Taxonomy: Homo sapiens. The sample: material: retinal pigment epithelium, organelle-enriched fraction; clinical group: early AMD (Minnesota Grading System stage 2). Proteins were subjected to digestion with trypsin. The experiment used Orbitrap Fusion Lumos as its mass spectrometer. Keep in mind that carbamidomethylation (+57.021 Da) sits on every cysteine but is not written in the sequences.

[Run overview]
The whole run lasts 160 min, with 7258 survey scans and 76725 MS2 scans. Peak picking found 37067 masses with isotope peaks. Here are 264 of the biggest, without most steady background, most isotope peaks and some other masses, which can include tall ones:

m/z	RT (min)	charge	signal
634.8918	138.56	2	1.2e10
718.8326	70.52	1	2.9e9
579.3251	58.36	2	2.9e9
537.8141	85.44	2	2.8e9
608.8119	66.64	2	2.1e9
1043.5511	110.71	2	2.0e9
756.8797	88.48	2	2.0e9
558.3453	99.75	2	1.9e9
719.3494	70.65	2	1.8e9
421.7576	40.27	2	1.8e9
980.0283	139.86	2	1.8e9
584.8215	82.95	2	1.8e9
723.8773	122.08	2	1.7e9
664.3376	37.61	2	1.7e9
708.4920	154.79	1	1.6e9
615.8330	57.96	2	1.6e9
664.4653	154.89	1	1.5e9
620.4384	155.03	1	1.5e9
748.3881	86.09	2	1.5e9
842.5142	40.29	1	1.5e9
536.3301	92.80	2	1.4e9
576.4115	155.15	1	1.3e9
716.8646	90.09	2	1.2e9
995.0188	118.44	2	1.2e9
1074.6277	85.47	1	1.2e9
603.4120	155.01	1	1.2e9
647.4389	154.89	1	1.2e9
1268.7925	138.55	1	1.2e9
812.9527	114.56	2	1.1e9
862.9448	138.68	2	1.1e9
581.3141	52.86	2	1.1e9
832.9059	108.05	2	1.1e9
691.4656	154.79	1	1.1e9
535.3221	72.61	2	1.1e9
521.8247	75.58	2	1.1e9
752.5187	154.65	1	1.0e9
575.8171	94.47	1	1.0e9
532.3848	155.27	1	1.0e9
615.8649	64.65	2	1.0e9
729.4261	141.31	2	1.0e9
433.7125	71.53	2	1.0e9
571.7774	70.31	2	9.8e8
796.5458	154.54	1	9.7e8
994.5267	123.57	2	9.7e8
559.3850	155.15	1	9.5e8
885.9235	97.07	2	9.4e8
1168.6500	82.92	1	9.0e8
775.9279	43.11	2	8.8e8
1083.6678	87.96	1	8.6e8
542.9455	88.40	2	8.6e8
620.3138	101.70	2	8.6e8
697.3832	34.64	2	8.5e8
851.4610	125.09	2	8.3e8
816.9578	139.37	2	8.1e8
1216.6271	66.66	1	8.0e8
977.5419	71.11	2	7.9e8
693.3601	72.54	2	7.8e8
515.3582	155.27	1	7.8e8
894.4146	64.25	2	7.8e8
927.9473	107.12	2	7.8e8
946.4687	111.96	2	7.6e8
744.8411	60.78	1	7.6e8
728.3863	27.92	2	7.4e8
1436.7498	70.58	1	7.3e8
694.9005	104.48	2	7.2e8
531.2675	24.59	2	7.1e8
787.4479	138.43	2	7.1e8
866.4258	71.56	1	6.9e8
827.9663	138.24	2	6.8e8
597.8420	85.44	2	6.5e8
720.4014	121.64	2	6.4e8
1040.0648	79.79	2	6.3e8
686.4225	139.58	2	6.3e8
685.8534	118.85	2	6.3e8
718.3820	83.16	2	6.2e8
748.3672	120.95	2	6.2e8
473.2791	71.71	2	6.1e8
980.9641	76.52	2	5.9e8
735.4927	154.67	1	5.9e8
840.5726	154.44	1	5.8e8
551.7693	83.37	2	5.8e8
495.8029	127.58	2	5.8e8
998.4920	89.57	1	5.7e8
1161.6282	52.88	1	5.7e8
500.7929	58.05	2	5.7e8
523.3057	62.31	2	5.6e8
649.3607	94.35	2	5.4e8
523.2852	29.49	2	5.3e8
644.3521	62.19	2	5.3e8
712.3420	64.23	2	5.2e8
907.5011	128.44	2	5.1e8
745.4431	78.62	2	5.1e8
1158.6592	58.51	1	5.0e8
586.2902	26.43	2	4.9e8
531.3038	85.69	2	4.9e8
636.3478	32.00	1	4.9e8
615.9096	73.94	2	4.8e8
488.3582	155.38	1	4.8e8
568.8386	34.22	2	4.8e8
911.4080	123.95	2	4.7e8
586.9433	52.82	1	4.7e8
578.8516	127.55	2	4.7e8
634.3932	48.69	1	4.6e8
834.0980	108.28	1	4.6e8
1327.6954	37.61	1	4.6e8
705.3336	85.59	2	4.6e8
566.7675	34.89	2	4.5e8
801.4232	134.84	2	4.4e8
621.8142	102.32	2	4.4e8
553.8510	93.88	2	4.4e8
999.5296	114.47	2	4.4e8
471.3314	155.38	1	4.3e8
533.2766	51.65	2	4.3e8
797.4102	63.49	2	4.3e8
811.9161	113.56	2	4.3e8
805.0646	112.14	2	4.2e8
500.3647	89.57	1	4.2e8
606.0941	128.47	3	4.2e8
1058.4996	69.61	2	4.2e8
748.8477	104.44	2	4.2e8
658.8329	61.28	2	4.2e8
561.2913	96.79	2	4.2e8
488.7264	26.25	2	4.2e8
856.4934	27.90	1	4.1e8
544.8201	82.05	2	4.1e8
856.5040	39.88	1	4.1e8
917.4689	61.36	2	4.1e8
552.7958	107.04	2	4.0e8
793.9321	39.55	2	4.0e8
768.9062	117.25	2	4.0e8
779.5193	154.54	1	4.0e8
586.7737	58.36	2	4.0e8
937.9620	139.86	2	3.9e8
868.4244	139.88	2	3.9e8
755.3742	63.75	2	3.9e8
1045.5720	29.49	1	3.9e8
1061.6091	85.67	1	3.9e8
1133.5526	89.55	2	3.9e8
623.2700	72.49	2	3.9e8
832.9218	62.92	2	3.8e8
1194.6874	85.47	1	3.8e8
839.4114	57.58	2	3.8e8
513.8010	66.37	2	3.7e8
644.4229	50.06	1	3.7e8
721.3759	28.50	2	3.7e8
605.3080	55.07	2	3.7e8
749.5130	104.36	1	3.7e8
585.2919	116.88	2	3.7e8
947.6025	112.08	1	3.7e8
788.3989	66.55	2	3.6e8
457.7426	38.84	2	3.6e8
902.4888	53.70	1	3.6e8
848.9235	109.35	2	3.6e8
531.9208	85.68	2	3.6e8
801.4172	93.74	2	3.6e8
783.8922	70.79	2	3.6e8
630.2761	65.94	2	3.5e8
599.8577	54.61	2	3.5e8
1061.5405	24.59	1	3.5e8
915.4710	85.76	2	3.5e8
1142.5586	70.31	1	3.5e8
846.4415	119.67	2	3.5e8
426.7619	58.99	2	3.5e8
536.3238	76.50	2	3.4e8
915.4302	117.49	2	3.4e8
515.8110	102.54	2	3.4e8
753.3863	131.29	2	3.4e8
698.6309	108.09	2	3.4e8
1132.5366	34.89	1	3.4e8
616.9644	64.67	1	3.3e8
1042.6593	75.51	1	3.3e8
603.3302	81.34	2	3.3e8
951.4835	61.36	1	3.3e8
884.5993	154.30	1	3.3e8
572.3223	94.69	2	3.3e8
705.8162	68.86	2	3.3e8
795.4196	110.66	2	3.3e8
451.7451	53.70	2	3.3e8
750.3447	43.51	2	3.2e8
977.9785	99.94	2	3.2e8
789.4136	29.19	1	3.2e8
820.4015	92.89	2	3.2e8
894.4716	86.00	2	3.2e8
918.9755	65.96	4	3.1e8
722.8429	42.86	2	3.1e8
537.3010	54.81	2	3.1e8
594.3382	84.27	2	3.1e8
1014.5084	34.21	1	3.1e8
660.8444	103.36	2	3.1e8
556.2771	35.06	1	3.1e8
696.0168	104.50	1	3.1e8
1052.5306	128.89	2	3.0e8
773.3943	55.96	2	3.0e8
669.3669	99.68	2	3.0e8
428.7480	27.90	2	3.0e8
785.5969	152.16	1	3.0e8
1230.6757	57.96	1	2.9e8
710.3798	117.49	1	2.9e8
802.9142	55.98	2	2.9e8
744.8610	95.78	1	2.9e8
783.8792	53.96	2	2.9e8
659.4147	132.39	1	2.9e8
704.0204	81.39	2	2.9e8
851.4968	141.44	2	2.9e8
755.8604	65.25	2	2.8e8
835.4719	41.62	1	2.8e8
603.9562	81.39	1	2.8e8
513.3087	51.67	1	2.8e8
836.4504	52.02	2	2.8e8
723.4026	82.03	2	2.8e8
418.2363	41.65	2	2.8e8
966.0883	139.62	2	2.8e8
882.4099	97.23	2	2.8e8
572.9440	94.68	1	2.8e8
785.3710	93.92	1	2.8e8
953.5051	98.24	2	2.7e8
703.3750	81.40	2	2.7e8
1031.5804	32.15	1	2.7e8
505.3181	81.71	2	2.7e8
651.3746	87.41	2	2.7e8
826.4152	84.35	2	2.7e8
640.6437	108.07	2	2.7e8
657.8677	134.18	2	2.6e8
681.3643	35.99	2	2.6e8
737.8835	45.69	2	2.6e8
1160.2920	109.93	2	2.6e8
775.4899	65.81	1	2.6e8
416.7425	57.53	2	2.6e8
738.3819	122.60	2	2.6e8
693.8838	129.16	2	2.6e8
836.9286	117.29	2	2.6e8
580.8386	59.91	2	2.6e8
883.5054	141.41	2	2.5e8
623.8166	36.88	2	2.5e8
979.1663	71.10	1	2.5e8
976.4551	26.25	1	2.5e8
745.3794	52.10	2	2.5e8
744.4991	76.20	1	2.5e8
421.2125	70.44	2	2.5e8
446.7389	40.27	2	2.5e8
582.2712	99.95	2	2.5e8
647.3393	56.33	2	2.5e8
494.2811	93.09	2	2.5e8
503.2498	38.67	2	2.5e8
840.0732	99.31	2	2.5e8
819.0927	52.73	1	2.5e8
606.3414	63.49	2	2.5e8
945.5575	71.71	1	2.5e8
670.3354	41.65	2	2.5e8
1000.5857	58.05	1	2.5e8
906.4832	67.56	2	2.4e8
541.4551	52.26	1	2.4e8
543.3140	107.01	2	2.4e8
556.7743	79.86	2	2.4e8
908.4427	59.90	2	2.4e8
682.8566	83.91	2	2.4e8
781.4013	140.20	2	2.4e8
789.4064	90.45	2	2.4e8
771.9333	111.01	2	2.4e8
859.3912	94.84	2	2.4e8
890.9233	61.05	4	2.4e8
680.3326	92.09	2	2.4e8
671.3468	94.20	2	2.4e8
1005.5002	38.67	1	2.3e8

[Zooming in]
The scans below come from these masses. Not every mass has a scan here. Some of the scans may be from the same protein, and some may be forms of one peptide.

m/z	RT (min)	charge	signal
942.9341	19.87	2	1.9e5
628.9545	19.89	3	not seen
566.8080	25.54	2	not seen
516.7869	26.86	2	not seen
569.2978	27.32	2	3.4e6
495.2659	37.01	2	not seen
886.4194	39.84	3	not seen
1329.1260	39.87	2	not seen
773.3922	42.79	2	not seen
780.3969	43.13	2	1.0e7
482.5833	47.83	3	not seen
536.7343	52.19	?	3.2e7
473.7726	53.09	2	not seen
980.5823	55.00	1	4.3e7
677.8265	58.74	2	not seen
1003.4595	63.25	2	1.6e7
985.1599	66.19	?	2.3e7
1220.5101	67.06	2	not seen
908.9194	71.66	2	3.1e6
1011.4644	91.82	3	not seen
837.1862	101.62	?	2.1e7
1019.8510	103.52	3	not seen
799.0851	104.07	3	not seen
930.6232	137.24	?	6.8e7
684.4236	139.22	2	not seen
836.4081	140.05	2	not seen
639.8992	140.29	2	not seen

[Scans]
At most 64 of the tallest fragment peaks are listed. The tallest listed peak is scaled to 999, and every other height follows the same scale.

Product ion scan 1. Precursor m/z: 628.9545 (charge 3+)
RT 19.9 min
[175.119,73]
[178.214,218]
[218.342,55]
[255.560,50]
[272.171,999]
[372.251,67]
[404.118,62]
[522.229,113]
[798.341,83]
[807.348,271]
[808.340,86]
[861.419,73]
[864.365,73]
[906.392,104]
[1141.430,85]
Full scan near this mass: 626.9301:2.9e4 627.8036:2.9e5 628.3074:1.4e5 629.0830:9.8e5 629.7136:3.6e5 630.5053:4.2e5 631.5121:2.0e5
Rank 1: KALCPDHDSDSSGKDPR (confidence 60%)
Assigned peaks: 272.171 is y2; 807.348 is b15++; 798.341 is b15-H2O++; 861.419 is y8; 175.119 is y1

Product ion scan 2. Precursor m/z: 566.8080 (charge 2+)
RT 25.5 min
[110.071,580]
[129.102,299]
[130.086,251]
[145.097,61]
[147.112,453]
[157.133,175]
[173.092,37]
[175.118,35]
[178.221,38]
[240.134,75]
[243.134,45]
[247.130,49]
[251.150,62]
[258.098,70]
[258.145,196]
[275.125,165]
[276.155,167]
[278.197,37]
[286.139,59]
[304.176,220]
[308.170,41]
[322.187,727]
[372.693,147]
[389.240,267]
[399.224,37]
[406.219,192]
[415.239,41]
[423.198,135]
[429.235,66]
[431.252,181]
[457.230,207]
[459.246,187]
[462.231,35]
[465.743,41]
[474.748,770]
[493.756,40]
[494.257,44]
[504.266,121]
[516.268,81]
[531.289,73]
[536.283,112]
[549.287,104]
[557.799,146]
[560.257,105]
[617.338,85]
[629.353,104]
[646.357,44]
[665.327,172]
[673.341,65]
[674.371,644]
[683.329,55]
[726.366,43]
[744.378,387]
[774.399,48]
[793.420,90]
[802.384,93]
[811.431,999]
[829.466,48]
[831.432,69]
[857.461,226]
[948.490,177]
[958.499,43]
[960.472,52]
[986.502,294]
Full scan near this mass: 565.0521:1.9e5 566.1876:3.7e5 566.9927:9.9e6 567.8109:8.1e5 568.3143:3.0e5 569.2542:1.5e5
Rank 1: ALHHGIDLEK (confidence 99%)
Assigned peaks: 811.431 is y7; 474.748 is y8++; 322.187 is b3; 674.371 is y6; 110.071 is immonium H; 147.112 is y1; 744.378 is b7; 129.102 is y1-H2O; 986.502 is b9; 389.240 is y3; 130.086 is y1-NH3; 857.461 is b8; 304.176 is b3-H2O; 258.145 is y2-H2O; 406.219 is y7++; 459.246 is b4; 431.252 is a4; 948.490 is y8; 157.133 is a2; 276.155 is y2; 275.125 is internal HH; 372.693 is b7++; 557.799 is parent-H2O++; 423.198 is internal HGID; 504.266 is y4; 629.353 is b6; 793.420 is y7-H2O; 516.268 is b5; 531.289 is y9++; 429.235 is b8++; 251.150 is internal LH; 286.139 is internal GID; 247.130 is internal HH-CO; 829.466 is a8; 243.134 is internal LE; 494.257 is b9++ iso1; 726.366 is b7-H2O; 308.170 is internal HGI; 465.743 is y8-H2O++; 493.756 is b9++; 399.224 is internal GIDL

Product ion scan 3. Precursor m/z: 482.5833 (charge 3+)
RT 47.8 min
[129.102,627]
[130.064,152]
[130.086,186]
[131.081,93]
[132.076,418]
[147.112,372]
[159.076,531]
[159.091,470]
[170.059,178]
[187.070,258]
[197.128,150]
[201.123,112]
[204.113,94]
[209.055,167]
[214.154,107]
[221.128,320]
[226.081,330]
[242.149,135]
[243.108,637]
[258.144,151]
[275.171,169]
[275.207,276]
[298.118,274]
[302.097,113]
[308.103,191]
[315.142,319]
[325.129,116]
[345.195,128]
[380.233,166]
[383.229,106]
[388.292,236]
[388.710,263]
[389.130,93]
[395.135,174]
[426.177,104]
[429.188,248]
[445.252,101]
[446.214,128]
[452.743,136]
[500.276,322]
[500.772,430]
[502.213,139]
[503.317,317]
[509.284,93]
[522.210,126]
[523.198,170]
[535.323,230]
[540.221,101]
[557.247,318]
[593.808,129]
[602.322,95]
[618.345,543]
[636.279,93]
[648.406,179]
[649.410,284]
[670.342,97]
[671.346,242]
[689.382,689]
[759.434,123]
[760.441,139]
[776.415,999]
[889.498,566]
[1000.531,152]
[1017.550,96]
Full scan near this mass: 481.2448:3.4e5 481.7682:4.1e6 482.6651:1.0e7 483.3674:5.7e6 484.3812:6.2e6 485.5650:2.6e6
Rank 1: NQWQLSADDLKK (confidence 99%)
Assigned peaks: 776.415 is y7; 689.382 is y6; 243.108 is b2; 129.102 is y1-H2O; 889.498 is y8; 618.345 is y5; 159.076 is internal SA; 159.091 is immonium W; 500.772 is y9-NH3++; 147.112 is y1; 226.081 is b2-NH3; 500.276 is y9-H2O++; 315.142 is internal QW; 557.247 is b4; 503.317 is y4; 275.207 is y2; 388.710 is y7++; 187.070 is internal AD; 429.188 is b3; 388.292 is y3; 130.086 is y1-NH3; 1000.531 is y9-NH3; 242.149 is internal QL; 593.808 is y10-NH3++; 345.195 is y6++; 302.097 is internal ADD; 201.123 is internal LS; 214.154 is internal QL-CO; 445.252 is y8++; 540.221 is b4-NH3; 1017.550 is y9; 602.322 is y10++; 509.284 is y9++; 389.130 is internal SADD; 131.081 is internal SA-CO

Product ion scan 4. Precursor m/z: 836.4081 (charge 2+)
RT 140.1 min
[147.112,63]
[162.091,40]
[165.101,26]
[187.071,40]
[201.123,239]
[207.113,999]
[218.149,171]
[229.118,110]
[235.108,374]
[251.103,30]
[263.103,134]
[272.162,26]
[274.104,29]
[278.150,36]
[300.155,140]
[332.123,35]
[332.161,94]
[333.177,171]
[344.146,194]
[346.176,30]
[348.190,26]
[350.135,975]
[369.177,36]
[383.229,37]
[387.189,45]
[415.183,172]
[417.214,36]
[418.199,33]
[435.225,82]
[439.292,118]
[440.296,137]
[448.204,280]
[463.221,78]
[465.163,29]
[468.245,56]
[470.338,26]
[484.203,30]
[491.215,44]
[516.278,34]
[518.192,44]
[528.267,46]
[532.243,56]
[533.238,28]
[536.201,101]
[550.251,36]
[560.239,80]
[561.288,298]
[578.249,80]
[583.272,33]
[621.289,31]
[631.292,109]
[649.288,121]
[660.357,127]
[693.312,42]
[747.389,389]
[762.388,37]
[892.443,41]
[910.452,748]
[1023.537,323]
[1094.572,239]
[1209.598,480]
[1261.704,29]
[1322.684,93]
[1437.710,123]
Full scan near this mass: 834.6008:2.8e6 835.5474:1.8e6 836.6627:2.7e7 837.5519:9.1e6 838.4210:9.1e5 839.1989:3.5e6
Rank 1: SFDIDAIYSVIDDAK (confidence 99%)
Assigned peaks: 207.113 is a2; 350.135 is b3; 910.452 is y8; 1209.598 is y11; 747.389 is y7; 235.108 is b2; 1023.537 is y9; 561.288 is y5; 448.204 is y4; 1094.572 is y10; 201.123 is y2-NH3; 344.146 is internal DID; 415.183 is internal DIDA; 218.149 is y2; 333.177 is y3; 300.155 is internal IDA; 263.103 is internal FD; 660.357 is y6; 1437.710 is y13; 649.288 is b6; 229.118 is internal DI; 1322.684 is y12; 435.225 is a4; 560.239 is b5-H2O; 578.249 is b5; 463.221 is b4; 147.112 is y1; 491.215 is internal FDID; 892.443 is y8-H2O; 187.071 is internal DA; 550.251 is a5; 332.123 is b3-H2O; 621.289 is a6; 251.103 is internal YS; 348.190 is internal AIY

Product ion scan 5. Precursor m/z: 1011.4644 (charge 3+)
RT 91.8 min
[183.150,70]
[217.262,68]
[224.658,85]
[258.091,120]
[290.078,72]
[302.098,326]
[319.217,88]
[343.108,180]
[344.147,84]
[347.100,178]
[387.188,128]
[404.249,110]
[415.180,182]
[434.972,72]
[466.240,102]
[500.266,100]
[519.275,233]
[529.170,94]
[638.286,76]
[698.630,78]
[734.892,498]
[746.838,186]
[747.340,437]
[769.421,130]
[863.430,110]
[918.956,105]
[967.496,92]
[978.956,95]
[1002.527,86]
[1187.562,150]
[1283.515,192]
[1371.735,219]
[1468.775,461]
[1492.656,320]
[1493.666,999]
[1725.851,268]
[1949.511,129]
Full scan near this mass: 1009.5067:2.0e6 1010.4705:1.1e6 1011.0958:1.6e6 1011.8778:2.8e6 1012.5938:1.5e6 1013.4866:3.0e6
Rank 1: EACGELTGTVCEPCPPGTYIAHLN[+0.9840]GLSK (confidence 60%)
Assigned peaks: 734.892 is y14++; 1468.775 is y14; 1725.851 is y16; 519.275 is y5; 1371.735 is y13; 343.108 is b3-H2O; 347.100 is internal CGE; 769.421 is y7; 863.430 is y16++; 404.249 is y4; 918.956 is y17-H2O++; 529.170 is b5-H2O

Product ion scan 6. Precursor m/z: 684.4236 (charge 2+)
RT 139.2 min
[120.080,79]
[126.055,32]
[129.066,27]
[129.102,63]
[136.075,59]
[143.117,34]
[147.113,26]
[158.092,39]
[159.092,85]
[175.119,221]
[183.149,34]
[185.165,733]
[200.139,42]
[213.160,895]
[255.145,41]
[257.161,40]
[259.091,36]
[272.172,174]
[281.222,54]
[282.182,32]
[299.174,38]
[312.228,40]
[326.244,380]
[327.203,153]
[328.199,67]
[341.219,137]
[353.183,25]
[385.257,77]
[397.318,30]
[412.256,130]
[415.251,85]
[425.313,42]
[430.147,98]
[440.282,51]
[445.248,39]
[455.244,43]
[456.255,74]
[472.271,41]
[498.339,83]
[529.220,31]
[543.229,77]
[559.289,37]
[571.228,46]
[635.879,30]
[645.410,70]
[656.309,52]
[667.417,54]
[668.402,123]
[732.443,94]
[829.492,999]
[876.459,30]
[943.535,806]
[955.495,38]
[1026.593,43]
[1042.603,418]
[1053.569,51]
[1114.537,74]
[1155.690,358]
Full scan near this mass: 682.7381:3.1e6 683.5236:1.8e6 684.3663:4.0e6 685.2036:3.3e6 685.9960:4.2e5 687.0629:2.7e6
Rank 1: LVLVNPSFLLPR (confidence 99%)
Assigned peaks: 829.492 is y7; 213.160 is b2; 943.535 is y8; 185.165 is a2; 1042.603 is y9; 326.244 is b3; 1155.690 is y10; 175.119 is y1; 272.172 is y2; 327.203 is internal LVN; 732.443 is y6; 415.251 is y7++; 498.339 is y4; 120.080 is immonium F; 385.257 is y3; 645.410 is y5; 425.313 is b4; 472.271 is y8++; 255.145 is y2-NH3; 312.228 is internal VLV; 445.248 is internal PSFL; 158.092 is y1-NH3; 397.318 is a4

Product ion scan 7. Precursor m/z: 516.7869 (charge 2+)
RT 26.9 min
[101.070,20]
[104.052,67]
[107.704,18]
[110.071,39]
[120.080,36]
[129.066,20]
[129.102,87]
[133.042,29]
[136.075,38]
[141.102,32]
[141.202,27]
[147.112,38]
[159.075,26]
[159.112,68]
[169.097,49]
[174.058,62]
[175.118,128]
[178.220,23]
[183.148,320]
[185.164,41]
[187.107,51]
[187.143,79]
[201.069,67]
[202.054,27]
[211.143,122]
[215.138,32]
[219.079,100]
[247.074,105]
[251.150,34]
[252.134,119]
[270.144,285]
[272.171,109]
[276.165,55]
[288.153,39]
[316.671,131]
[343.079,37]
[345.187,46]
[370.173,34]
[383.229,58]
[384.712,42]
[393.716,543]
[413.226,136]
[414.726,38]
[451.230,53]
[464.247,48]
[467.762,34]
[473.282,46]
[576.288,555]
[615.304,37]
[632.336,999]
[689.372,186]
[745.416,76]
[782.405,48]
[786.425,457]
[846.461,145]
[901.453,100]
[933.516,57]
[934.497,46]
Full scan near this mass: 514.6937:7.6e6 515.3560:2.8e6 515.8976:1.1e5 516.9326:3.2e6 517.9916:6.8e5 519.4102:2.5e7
Rank 1: VSTLPATSTR (confidence 99%)
Assigned peaks: 632.336 is y6; 270.144 is b3-H2O; 846.461 is y8; 316.671 is y6++; 175.118 is y1; 745.416 is y7; 159.112 is a2; 383.229 is b4-H2O; 276.165 is y2; 187.107 is b2; 169.097 is b2-H2O; 464.247 is y4; 345.187 is y3-H2O; 288.153 is b3; 414.726 is y8-H2O++; 615.304 is y6-NH3
Likely interfering peptide: MDPIYHTR, charge 2, m/z 516.75; its peaks: 247.074 is b2; 413.226 is y3; 576.288 is y4; 689.372 is y5; 786.425 is y6; 901.453 is y7

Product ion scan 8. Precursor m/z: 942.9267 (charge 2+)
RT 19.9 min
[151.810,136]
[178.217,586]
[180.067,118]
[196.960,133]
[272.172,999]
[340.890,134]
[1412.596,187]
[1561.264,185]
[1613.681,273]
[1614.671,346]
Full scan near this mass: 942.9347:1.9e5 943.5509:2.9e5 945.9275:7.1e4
Rank 1: KALCPDHDSDSSGKDPR (confidence 60%)
Assigned peaks: 272.172 is y2; 1614.671 is b15 iso1; 1613.681 is b15; 1412.596 is y13

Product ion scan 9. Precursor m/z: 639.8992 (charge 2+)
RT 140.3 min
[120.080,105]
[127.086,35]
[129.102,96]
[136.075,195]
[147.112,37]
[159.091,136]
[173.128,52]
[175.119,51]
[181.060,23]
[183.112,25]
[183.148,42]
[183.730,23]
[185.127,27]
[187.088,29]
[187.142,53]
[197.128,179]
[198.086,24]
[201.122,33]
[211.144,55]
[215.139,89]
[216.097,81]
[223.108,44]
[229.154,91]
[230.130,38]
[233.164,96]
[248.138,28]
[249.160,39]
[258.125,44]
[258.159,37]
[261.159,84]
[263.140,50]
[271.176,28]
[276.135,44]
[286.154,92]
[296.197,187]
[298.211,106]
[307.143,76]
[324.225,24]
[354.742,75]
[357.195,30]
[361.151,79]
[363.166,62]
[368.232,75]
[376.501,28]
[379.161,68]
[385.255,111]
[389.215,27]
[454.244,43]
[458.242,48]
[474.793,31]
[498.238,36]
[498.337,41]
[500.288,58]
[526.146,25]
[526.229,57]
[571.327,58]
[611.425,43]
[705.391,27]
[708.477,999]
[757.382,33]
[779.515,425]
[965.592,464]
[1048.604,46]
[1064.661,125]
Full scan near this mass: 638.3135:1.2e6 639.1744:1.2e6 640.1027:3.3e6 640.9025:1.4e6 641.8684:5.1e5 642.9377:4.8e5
Rank 1: LTVWAPLLPLR (confidence 99%)
Assigned peaks: 708.477 is y6; 965.592 is y8; 779.515 is y7; 296.197 is b3-H2O; 197.128 is b2-H2O; 159.091 is immonium W; 1064.661 is y9; 385.255 is y3; 286.154 is internal VW; 215.139 is b2; 354.742 is y6++; 368.232 is y3-NH3; 500.288 is b4; 571.327 is b5; 211.144 is internal PL; 187.142 is a2; 173.128 is internal TV-CO; 175.119 is y1; 458.242 is internal TVWA; 258.125 is internal WA; 454.244 is internal VWAP; 611.425 is y5; 183.148 is internal PL-CO; 498.337 is y4; 230.130 is internal WA-CO; 258.159 is internal VW-CO; 201.122 is internal TV; 474.793 is y8-NH3++; 357.195 is internal VWA; 271.176 is y2-NH3; 183.112 is internal TV-H2O; 324.225 is internal PLL

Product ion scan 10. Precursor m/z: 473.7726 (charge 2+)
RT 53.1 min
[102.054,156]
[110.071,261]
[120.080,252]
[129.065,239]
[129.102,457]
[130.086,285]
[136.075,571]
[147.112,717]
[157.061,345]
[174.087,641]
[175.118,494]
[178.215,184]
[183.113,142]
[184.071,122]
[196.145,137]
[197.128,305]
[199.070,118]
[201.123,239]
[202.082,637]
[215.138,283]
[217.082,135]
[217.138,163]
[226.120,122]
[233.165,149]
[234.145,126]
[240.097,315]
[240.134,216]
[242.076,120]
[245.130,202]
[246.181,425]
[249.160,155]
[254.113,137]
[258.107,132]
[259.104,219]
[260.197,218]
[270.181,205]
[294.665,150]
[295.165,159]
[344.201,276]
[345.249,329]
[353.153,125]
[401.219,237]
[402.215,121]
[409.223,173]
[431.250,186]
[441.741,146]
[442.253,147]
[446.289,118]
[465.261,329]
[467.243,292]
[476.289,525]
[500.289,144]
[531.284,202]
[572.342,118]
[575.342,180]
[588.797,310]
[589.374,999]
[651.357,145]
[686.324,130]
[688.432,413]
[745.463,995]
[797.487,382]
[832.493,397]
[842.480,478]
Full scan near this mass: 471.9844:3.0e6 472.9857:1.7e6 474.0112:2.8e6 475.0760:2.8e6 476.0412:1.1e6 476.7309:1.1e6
Rank 1: NSGVLMVVK (confidence 99%)
Assigned peaks: 589.374 is y5; 745.463 is y7; 147.112 is y1; 174.087 is a2; 202.082 is b2; 476.289 is y4; 129.102 is y1-H2O; 246.181 is y2; 832.493 is y8; 345.249 is y3; 465.261 is parent-NH3++; 130.086 is y1-NH3; 344.201 is internal VLM; 401.219 is internal GVLM; 259.104 is b3; 270.181 is internal GVL; 245.130 is internal LM; 217.138 is internal LM-CO; 184.071 is b2-H2O; 242.076 is b3-NH3; 572.342 is y5-NH3

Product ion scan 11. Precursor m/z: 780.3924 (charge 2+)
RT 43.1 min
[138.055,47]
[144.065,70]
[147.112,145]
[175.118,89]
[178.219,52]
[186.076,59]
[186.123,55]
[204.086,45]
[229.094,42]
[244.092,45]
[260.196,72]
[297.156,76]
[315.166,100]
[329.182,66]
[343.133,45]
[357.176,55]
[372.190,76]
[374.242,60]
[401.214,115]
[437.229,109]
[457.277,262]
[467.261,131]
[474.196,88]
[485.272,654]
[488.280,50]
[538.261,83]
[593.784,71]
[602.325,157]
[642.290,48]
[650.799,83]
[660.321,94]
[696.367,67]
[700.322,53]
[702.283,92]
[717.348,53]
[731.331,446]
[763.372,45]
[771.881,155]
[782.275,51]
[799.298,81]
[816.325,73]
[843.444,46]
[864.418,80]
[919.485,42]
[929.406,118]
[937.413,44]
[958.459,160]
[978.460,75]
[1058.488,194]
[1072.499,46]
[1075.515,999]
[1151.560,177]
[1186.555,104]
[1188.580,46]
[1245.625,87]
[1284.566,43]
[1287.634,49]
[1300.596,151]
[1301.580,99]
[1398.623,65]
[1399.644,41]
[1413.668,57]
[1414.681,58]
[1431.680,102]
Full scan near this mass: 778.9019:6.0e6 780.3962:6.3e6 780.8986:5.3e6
Rank 1: KGEGLPNFDNNNIK (confidence 99%)
Assigned peaks: 1075.515 is y9; 485.272 is b5; 457.277 is a5; 1058.488 is y9-NH3; 958.459 is b9; 602.325 is y5; 771.881 is parent-NH3++; 1300.596 is b12; 147.112 is y1; 467.261 is b5-H2O; 1186.555 is b11; 1431.680 is y13; 315.166 is b3; 702.283 is internal PNFDNN; 474.196 is internal PNFD; 1245.625 is y11; 538.261 is y9++; 650.799 is b12++; 864.418 is y7; 372.190 is b4; 297.156 is b3-H2O; 978.460 is y8; 260.196 is y2; 593.784 is b11++; 696.367 is b7; 374.242 is y3; 1414.681 is y13-NH3; 1413.668 is b13; 357.176 is internal GEGL; 186.123 is b2; 717.348 is y6; 700.322 is y6-NH3; 488.280 is y4; 642.290 is b12-NH3++; 1188.580 is y10; 843.444 is b8; 1072.499 is b10; 244.092 is internal GEG; 343.133 is internal NNN; 229.094 is internal NN

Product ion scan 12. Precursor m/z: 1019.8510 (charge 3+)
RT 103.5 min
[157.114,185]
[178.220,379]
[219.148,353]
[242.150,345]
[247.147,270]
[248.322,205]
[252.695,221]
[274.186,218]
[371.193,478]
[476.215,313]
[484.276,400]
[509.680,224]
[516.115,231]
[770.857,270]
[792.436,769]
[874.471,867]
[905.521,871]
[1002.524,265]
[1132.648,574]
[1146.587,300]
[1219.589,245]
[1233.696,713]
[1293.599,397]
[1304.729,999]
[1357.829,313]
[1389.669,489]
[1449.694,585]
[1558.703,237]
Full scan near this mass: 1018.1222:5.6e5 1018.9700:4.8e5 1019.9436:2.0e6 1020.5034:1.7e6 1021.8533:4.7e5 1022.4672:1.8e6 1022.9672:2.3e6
Rank 1: KEVFTPWHSPSEDNVATNLIYQQVVR (confidence 90%)
Assigned peaks: 1304.729 is y11; 905.521 is y7; 792.436 is y6; 1233.696 is y10; 1132.648 is y9; 770.857 is b13++; 274.186 is y2

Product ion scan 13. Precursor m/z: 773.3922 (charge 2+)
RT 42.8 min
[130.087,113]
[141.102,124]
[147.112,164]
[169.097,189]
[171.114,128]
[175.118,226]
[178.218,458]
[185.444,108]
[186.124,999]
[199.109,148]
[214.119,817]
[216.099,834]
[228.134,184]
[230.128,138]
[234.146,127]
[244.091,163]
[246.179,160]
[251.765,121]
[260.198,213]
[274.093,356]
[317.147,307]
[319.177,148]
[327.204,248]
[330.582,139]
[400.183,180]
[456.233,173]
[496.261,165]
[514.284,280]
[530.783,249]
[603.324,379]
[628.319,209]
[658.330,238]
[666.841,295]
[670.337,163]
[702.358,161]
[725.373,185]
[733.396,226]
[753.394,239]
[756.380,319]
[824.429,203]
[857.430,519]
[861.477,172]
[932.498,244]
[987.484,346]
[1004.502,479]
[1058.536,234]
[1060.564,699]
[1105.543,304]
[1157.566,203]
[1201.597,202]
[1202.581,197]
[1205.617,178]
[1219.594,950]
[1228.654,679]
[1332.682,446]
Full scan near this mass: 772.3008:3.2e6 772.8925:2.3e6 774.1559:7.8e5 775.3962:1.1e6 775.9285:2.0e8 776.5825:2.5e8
Rank 1: NVINTFTQTAHSGR (confidence 99%)
Assigned peaks: 186.124 is a2; 1219.594 is y11; 214.119 is b2; 857.430 is y8; 1004.502 is y9; 1332.682 is y12; 987.484 is y9-NH3; 756.380 is y7; 1105.543 is y10; 666.841 is y12++; 327.204 is b3; 658.330 is y12-NH3++; 175.118 is y1; 628.319 is y6; 1201.597 is y11-H2O; 1202.581 is y11-NH3; 456.233 is y4; 319.177 is y3

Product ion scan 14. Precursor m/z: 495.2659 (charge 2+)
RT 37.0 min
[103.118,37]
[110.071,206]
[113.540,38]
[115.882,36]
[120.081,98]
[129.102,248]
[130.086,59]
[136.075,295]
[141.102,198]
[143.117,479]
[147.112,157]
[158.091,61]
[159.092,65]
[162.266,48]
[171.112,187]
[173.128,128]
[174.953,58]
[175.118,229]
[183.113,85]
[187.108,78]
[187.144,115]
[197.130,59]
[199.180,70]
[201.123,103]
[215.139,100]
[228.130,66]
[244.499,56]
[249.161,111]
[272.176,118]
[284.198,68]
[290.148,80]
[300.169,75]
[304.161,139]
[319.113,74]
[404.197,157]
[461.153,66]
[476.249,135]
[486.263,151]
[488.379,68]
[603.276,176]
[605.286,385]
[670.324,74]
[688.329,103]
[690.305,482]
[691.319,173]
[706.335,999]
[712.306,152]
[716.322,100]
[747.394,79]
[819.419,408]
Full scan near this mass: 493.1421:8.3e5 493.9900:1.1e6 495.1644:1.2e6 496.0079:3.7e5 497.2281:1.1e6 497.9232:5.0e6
Rank 1: GLLTEEATR (confidence 99%)
Assigned peaks: 706.335 is y6; 143.117 is a2; 819.419 is y7; 605.286 is y5; 175.118 is y1; 171.112 is b2; 486.263 is parent-H2O++; 476.249 is y4; 187.144 is internal LT-CO; 688.329 is y6-H2O; 215.139 is internal LT; 284.198 is b3; 158.091 is y1-NH3

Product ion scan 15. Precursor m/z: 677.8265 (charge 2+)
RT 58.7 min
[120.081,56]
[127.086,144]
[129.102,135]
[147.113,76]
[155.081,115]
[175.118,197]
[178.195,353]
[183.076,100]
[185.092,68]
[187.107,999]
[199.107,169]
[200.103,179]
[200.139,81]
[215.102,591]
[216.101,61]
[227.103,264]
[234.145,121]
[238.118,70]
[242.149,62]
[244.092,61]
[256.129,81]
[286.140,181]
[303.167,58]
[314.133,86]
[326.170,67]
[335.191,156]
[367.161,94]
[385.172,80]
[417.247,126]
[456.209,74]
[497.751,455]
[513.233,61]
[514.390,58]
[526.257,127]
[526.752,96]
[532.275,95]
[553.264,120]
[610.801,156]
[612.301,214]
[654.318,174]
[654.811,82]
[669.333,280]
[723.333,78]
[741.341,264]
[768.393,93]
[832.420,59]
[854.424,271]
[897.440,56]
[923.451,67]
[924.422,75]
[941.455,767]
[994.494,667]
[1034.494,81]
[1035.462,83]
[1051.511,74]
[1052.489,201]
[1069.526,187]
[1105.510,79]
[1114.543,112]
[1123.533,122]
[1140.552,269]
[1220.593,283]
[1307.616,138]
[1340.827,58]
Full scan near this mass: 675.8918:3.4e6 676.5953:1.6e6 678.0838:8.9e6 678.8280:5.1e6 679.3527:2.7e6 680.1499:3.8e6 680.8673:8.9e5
Rank 1: DVAQSLENYTSK (confidence 99%)
Assigned peaks: 187.107 is a2; 941.455 is y8; 215.102 is b2; 854.424 is y7; 1140.552 is y10; 741.341 is y6; 612.301 is y5; 1052.489 is y9-NH3; 286.140 is b3; 200.103 is internal AQ; 335.191 is y3; 129.102 is y1-H2O; 526.257 is y9-H2O++; 1123.533 is y10-NH3; 234.145 is y2; 526.752 is y9-NH3++; 723.333 is y6-H2O; 147.113 is y1; 924.422 is y8-NH3; 1051.511 is y9-H2O; 923.451 is y8-H2O; 244.092 is internal EN

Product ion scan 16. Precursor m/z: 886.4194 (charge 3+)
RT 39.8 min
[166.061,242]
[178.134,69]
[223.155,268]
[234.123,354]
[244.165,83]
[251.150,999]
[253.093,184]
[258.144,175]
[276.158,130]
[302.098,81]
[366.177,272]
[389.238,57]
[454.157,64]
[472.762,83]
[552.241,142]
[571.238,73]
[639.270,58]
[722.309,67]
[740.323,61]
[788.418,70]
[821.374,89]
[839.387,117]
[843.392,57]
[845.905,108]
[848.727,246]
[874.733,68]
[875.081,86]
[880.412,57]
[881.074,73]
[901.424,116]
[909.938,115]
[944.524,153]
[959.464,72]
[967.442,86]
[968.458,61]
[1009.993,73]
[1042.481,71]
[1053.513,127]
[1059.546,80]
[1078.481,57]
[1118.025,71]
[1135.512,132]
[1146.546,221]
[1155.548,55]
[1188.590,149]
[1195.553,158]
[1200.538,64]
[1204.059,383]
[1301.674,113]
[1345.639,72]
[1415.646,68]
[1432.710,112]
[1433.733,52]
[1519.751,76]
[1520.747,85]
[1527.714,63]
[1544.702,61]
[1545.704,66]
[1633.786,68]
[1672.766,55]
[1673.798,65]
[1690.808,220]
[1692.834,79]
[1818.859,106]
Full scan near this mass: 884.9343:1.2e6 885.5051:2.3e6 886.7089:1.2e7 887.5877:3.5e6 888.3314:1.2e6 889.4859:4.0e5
Rank 1: LHDGESTVQGNSMLEDRPTSNLEK (confidence 99%)
Assigned peaks: 251.150 is b2; 1204.059 is y22++; 366.177 is b3; 223.155 is a2; 848.727 is y23+++; 1146.546 is y21++; 1690.808 is y15; 253.093 is internal HD; 258.144 is y2-H2O; 1195.553 is y22-NH3++; 944.524 is y8; 1188.590 is y10; 552.241 is b5; 276.158 is y2; 1053.513 is y19++; 839.387 is b8; 901.424 is y16-NH3++; 909.938 is y16++; 1301.674 is y11; 1432.710 is y12; 845.905 is y15++; 1818.859 is y16; 821.374 is b8-H2O; 967.442 is b9; 1520.747 is y13 iso1; 472.762 is y8++; 302.098 is internal DGE; 1059.546 is y9; 1519.751 is y13; 1009.993 is y18++; 959.464 is y17++; 1118.025 is y20++; 788.418 is y7; 1633.786 is y14; 722.309 is b7-H2O; 1673.798 is y15-NH3; 740.323 is b7; 639.270 is b6; 389.238 is y3; 880.412 is parent-H2O+++

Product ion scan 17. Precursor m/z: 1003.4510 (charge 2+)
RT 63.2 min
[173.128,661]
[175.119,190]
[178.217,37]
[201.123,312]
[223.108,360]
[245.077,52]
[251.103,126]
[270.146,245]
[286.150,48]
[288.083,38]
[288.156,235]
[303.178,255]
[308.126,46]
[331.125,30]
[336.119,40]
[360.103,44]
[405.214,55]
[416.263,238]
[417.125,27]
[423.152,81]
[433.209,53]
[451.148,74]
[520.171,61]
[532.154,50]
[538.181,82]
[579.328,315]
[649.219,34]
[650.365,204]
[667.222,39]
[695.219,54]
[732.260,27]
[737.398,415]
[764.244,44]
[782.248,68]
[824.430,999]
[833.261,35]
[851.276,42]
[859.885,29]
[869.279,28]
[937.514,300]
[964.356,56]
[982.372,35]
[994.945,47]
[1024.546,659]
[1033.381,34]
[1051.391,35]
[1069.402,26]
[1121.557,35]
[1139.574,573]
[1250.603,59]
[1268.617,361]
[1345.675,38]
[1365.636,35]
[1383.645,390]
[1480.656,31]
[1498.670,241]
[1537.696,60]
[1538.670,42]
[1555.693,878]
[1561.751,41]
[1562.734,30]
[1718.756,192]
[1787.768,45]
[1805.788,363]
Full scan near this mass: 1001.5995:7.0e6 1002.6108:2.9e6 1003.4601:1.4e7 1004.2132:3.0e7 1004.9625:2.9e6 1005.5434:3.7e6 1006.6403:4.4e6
Rank 1: unidentified

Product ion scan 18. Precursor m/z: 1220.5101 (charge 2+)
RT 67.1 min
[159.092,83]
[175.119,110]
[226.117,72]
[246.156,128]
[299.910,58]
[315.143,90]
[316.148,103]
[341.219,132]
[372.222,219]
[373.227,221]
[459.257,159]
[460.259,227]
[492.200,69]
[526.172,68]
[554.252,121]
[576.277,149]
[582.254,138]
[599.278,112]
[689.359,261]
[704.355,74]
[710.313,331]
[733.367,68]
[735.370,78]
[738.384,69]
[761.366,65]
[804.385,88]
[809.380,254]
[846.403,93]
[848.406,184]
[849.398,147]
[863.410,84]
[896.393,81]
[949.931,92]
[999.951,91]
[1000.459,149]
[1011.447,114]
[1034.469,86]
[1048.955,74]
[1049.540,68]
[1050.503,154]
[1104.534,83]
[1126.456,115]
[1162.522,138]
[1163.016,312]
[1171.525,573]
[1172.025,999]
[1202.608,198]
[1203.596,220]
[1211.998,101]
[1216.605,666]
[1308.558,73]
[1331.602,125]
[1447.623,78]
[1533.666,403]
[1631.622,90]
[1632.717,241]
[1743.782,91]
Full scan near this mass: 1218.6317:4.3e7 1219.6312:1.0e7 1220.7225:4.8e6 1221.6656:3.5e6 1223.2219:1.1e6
Rank 1: DLDTHQVSDDLS[+79.9663]ETDISNEAR (confidence 95%)
Assigned peaks: 1172.025 is parent-H3PO4++ iso1; 1171.525 is parent-H3PO4++; 1533.666 is y14-H3PO4; 710.313 is b6; 1163.016 is y20++; 689.359 is y6; 809.380 is b7; 1632.717 is y15-H3PO4; 1000.459 is y18-H3PO4++ iso1; 576.277 is y5; 582.254 is b5; 246.156 is y2; 1331.602 is y12-H3PO4; 1126.456 is b10; 1011.447 is b9; 175.119 is y1; 316.148 is a3; 1211.998 is parent-NH3++; 999.951 is y18-H3PO4++; 1631.622 is y14; 804.385 is y7; 1034.469 is y9; 896.393 is b8; 1048.955 is y18++; 1308.558 is b12-H3PO4

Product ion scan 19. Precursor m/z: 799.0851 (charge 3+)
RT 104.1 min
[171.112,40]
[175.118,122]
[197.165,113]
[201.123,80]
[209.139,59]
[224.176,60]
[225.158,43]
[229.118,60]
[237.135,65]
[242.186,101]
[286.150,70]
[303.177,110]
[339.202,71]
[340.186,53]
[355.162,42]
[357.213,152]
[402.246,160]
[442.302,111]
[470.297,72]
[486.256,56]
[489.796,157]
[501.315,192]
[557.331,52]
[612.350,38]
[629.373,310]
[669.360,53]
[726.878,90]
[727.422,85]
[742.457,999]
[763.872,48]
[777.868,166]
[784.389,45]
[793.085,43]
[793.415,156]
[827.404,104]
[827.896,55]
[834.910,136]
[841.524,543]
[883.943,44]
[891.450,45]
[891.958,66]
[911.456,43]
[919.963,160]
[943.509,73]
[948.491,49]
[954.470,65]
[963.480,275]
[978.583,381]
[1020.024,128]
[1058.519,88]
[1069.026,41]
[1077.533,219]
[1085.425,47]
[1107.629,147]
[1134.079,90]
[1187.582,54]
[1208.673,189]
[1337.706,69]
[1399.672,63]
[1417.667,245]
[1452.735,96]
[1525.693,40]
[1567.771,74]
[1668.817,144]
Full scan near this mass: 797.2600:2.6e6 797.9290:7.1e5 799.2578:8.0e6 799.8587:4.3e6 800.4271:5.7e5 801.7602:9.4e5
Rank 1: KLDLSGLTDDETEHVLQVVQR (confidence 99%)
Assigned peaks: 742.457 is y6; 841.524 is y7; 978.583 is y8; 629.373 is y5; 963.480 is y17++; 1417.667 is b13; 1077.533 is y19++; 501.315 is y4; 1208.673 is y10; 777.868 is b14++; 402.246 is y3; 919.963 is y16++; 489.796 is y8++; 793.415 is parent-NH3+++; 357.213 is b3; 1107.629 is y9; 1668.817 is y14; 834.910 is y14++; 1020.024 is y18++; 175.118 is y1; 442.302 is a4; 303.177 is y2; 827.404 is b15++; 242.186 is b2; 1452.735 is y12; 1134.079 is y20++; 726.878 is y12++; 201.123 is internal LS; 1567.771 is y13; 943.509 is b9; 470.297 is b4; 339.202 is b3-H2O; 286.150 is y2-NH3; 1337.706 is y11; 891.958 is y15++ iso1; 954.470 is y17-H2O++; 237.135 is internal HV; 224.176 is b2-H2O; 229.118 is internal LD; 209.139 is internal HV-CO; 1187.582 is b11; 669.360 is y11++; 340.186 is b3-NH3; 557.331 is b5; 891.450 is y15++; 784.389 is y13++; 883.943 is b16++; 911.456 is y16-NH3++; 793.085 is parent-H2O+++; 225.158 is b2-NH3; 1069.026 is y19-NH3++; 171.112 is internal GL; 612.350 is y5-NH3

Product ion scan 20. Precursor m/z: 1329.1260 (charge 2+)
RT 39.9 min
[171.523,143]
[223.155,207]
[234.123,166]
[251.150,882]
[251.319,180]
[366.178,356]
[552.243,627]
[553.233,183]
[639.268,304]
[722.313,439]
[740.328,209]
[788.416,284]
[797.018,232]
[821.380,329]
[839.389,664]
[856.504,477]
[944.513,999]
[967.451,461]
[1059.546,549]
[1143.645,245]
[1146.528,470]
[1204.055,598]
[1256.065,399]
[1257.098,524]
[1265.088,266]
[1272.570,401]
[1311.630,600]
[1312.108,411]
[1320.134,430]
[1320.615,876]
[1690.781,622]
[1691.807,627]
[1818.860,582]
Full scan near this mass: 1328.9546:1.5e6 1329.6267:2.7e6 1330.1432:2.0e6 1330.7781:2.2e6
The same neutral mass as scan 16, at another charge and at about the same time. Shared peaks include that scan's b9, y7, y8, y9, y15, y16, y21++ and y22++.
Rank 1: LHDGESTVQGNSMLEDRPTSNLEK (confidence 99%)
Assigned peaks: 944.513 is y8; 251.150 is b2; 1320.615 is parent-NH3++; 839.389 is b8; 552.243 is b5; 1690.781 is y15; 1204.055 is y22++; 1818.860 is y16; 1059.546 is y9; 1146.528 is y21++; 967.451 is b9; 722.313 is b7-H2O; 1320.134 is parent-H2O++; 1272.570 is y23++; 1256.065 is b23++; 366.178 is b3; 821.380 is b8-H2O; 639.268 is b6; 788.416 is y7; 740.328 is b7; 223.155 is a2

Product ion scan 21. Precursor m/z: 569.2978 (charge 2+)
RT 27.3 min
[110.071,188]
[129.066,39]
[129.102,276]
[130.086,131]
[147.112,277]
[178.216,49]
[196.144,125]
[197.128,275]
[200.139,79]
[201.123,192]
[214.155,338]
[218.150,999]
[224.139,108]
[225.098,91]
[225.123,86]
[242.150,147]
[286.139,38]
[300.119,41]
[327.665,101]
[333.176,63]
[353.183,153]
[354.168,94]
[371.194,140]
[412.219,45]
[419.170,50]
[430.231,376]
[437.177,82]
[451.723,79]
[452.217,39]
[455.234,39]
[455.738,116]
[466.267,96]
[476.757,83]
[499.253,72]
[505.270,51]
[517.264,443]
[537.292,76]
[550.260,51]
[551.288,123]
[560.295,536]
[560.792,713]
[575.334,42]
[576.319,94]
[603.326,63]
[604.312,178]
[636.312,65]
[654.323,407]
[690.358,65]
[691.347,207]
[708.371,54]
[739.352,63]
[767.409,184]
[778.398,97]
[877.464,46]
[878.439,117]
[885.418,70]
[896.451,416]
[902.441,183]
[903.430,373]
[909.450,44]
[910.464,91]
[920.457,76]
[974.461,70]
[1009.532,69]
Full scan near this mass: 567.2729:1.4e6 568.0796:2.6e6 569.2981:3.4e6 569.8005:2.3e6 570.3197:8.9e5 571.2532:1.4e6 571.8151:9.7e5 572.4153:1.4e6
Rank 1: QLEIHSPDAK (confidence 99%)
Assigned peaks: 218.150 is y2; 560.792 is parent-NH3++; 560.295 is parent-H2O++; 517.264 is y5; 896.451 is y8; 654.323 is y6; 430.231 is y4; 903.430 is b8-NH3; 214.155 is a2; 147.112 is y1; 129.102 is y1-H2O; 691.347 is b6-NH3; 201.123 is y2-NH3; 110.071 is immonium H; 767.409 is y7; 902.441 is b8-H2O; 604.312 is b5-NH3; 353.183 is b3-H2O; 242.150 is b2; 371.194 is b3; 130.086 is y1-NH3; 878.439 is y8-H2O; 224.139 is b2-H2O; 327.665 is y6++; 466.267 is b4-H2O; 354.168 is b3-NH3; 225.098 is internal HS; 225.123 is b2-NH3; 437.177 is internal HSPD; 451.723 is b8-H2O++; 200.139 is y2-H2O; 920.457 is b8; 499.253 is y5-H2O; 974.461 is b9-NH3; 1009.532 is y9; 690.358 is b6-H2O; 636.312 is y6-H2O; 333.176 is y3; 603.326 is b5-H2O; 708.371 is b6; 505.270 is y9++; 412.219 is y4-H2O; 300.119 is internal SPD; 452.217 is b8-NH3++

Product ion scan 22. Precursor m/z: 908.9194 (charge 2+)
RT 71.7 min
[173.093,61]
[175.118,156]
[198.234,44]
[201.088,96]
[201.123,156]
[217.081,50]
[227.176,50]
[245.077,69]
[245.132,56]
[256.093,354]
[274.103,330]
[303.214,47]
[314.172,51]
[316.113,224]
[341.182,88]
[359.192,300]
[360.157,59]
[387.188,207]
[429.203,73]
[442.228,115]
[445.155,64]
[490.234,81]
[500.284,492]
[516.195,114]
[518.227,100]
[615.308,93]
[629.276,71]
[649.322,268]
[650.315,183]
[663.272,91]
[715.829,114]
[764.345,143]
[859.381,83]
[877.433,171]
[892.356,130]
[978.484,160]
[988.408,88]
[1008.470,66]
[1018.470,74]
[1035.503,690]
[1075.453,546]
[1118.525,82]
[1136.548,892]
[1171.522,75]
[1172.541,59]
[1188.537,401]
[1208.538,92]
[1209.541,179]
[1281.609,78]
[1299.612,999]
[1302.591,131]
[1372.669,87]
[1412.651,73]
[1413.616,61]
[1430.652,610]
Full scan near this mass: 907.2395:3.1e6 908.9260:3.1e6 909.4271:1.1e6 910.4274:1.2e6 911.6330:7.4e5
Rank 1: GTDIMYTGTLDCWRK (confidence 99%)
Assigned peaks: 1299.612 is y10; 1136.548 is y9; 1035.503 is y8; 1430.652 is y11; 256.093 is b3-H2O; 274.103 is b3; 359.192 is a4; 649.322 is y4; 387.188 is b4; 650.315 is y10++; 877.433 is y6; 978.484 is y7; 764.345 is y5; 715.829 is y11++; 518.227 is b5; 490.234 is a5; 1281.609 is y10-H2O; 1018.470 is y8-NH3; 1412.651 is y11-H2O; 1413.616 is y11-NH3; 360.157 is internal DIM; 245.132 is internal IM; 217.081 is internal TD; 303.214 is y2
Likely interfering peptide: AEDEALLSEEDDPIDR, charge 2, m/z 908.91; its peaks: 175.118 is y1; 201.088 is b2; 316.113 is b3; 445.155 is b4; 500.284 is y4; 516.195 is b5; 615.308 is y5; 629.276 is b6; 859.381 is y7; 1075.453 is y9; 1188.537 is y10

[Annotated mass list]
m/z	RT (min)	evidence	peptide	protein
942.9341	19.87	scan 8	KALCPDHDSDSSGKDPR (uncertain)	SLC39A6, if the peptide is right
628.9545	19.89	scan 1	KALCPDHDSDSSGKDPR (uncertain)	SLC39A6, if the peptide is right
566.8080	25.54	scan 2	ALHHGIDLEK	DARS1
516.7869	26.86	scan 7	VSTLPATSTR	TRAPPC9
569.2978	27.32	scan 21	QLEIHSPDAK	SNTB1
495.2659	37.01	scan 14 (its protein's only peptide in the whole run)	GLLTEEATR	SLC11A2 (or a close relative) (rests on one peptide)
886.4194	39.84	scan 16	LHDGESTVQGNSMLEDRPTSNLEK	MYO7A
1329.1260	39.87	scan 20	LHDGESTVQGNSMLEDRPTSNLEK	MYO7A
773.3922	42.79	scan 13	NVINTFTQTAHSGR	FDXR
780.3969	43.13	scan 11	KGEGLPNFDNNNIK	DNAJB11
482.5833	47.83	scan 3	NQWQLSADDLKK	CNP
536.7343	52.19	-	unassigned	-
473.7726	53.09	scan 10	NSGVLMVVK	CMC1
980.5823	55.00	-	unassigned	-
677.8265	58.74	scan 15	DVAQSLENYTSK	TRAPPC9
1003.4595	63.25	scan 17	unassigned	-
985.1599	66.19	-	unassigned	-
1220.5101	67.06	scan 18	DLDTHQVSDDLS[+79.9663]ETDISNEAR	MYRIP
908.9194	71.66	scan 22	GTDIMYTGTLDCWRK	SLC25A5
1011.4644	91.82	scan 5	EACGELTGTVCEPCPPGTYIAHLN[+0.9840]GLSK (uncertain)	TNFRSF14, if the peptide is right
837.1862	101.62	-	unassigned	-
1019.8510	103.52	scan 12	KEVFTPWHSPSEDNVATNLIYQQVVR	MYO7A
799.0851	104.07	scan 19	KLDLSGLTDDETEHVLQVVQR	MYRIP
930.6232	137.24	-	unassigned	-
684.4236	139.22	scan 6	LVLVNPSFLLPR	CAND2
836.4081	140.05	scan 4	SFDIDAIYSVIDDAK	PLD5
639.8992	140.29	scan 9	LTVWAPLLPLR	TMEM132A

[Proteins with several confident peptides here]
- Scans 7 and 15: 2 peptides of Trafficking protein particle complex subunit 9 (TRAPPC9, Q96Q05). These scans cover residues 502-513 and 893-902 of its 1148 residues.
- Scans 12, 16 and 20: 2 peptides of Unconventional myosin-VIIa (MYO7A, Q13402). These scans cover residues 1130-1153 and 1348-1373 of its 2215 residues.
- Scans 18 and 19: 2 peptides of Rab effector MyRIP (MYRIP, Q8NFW9). These scans cover residues 4-24 and 550-570 of its 859 residues.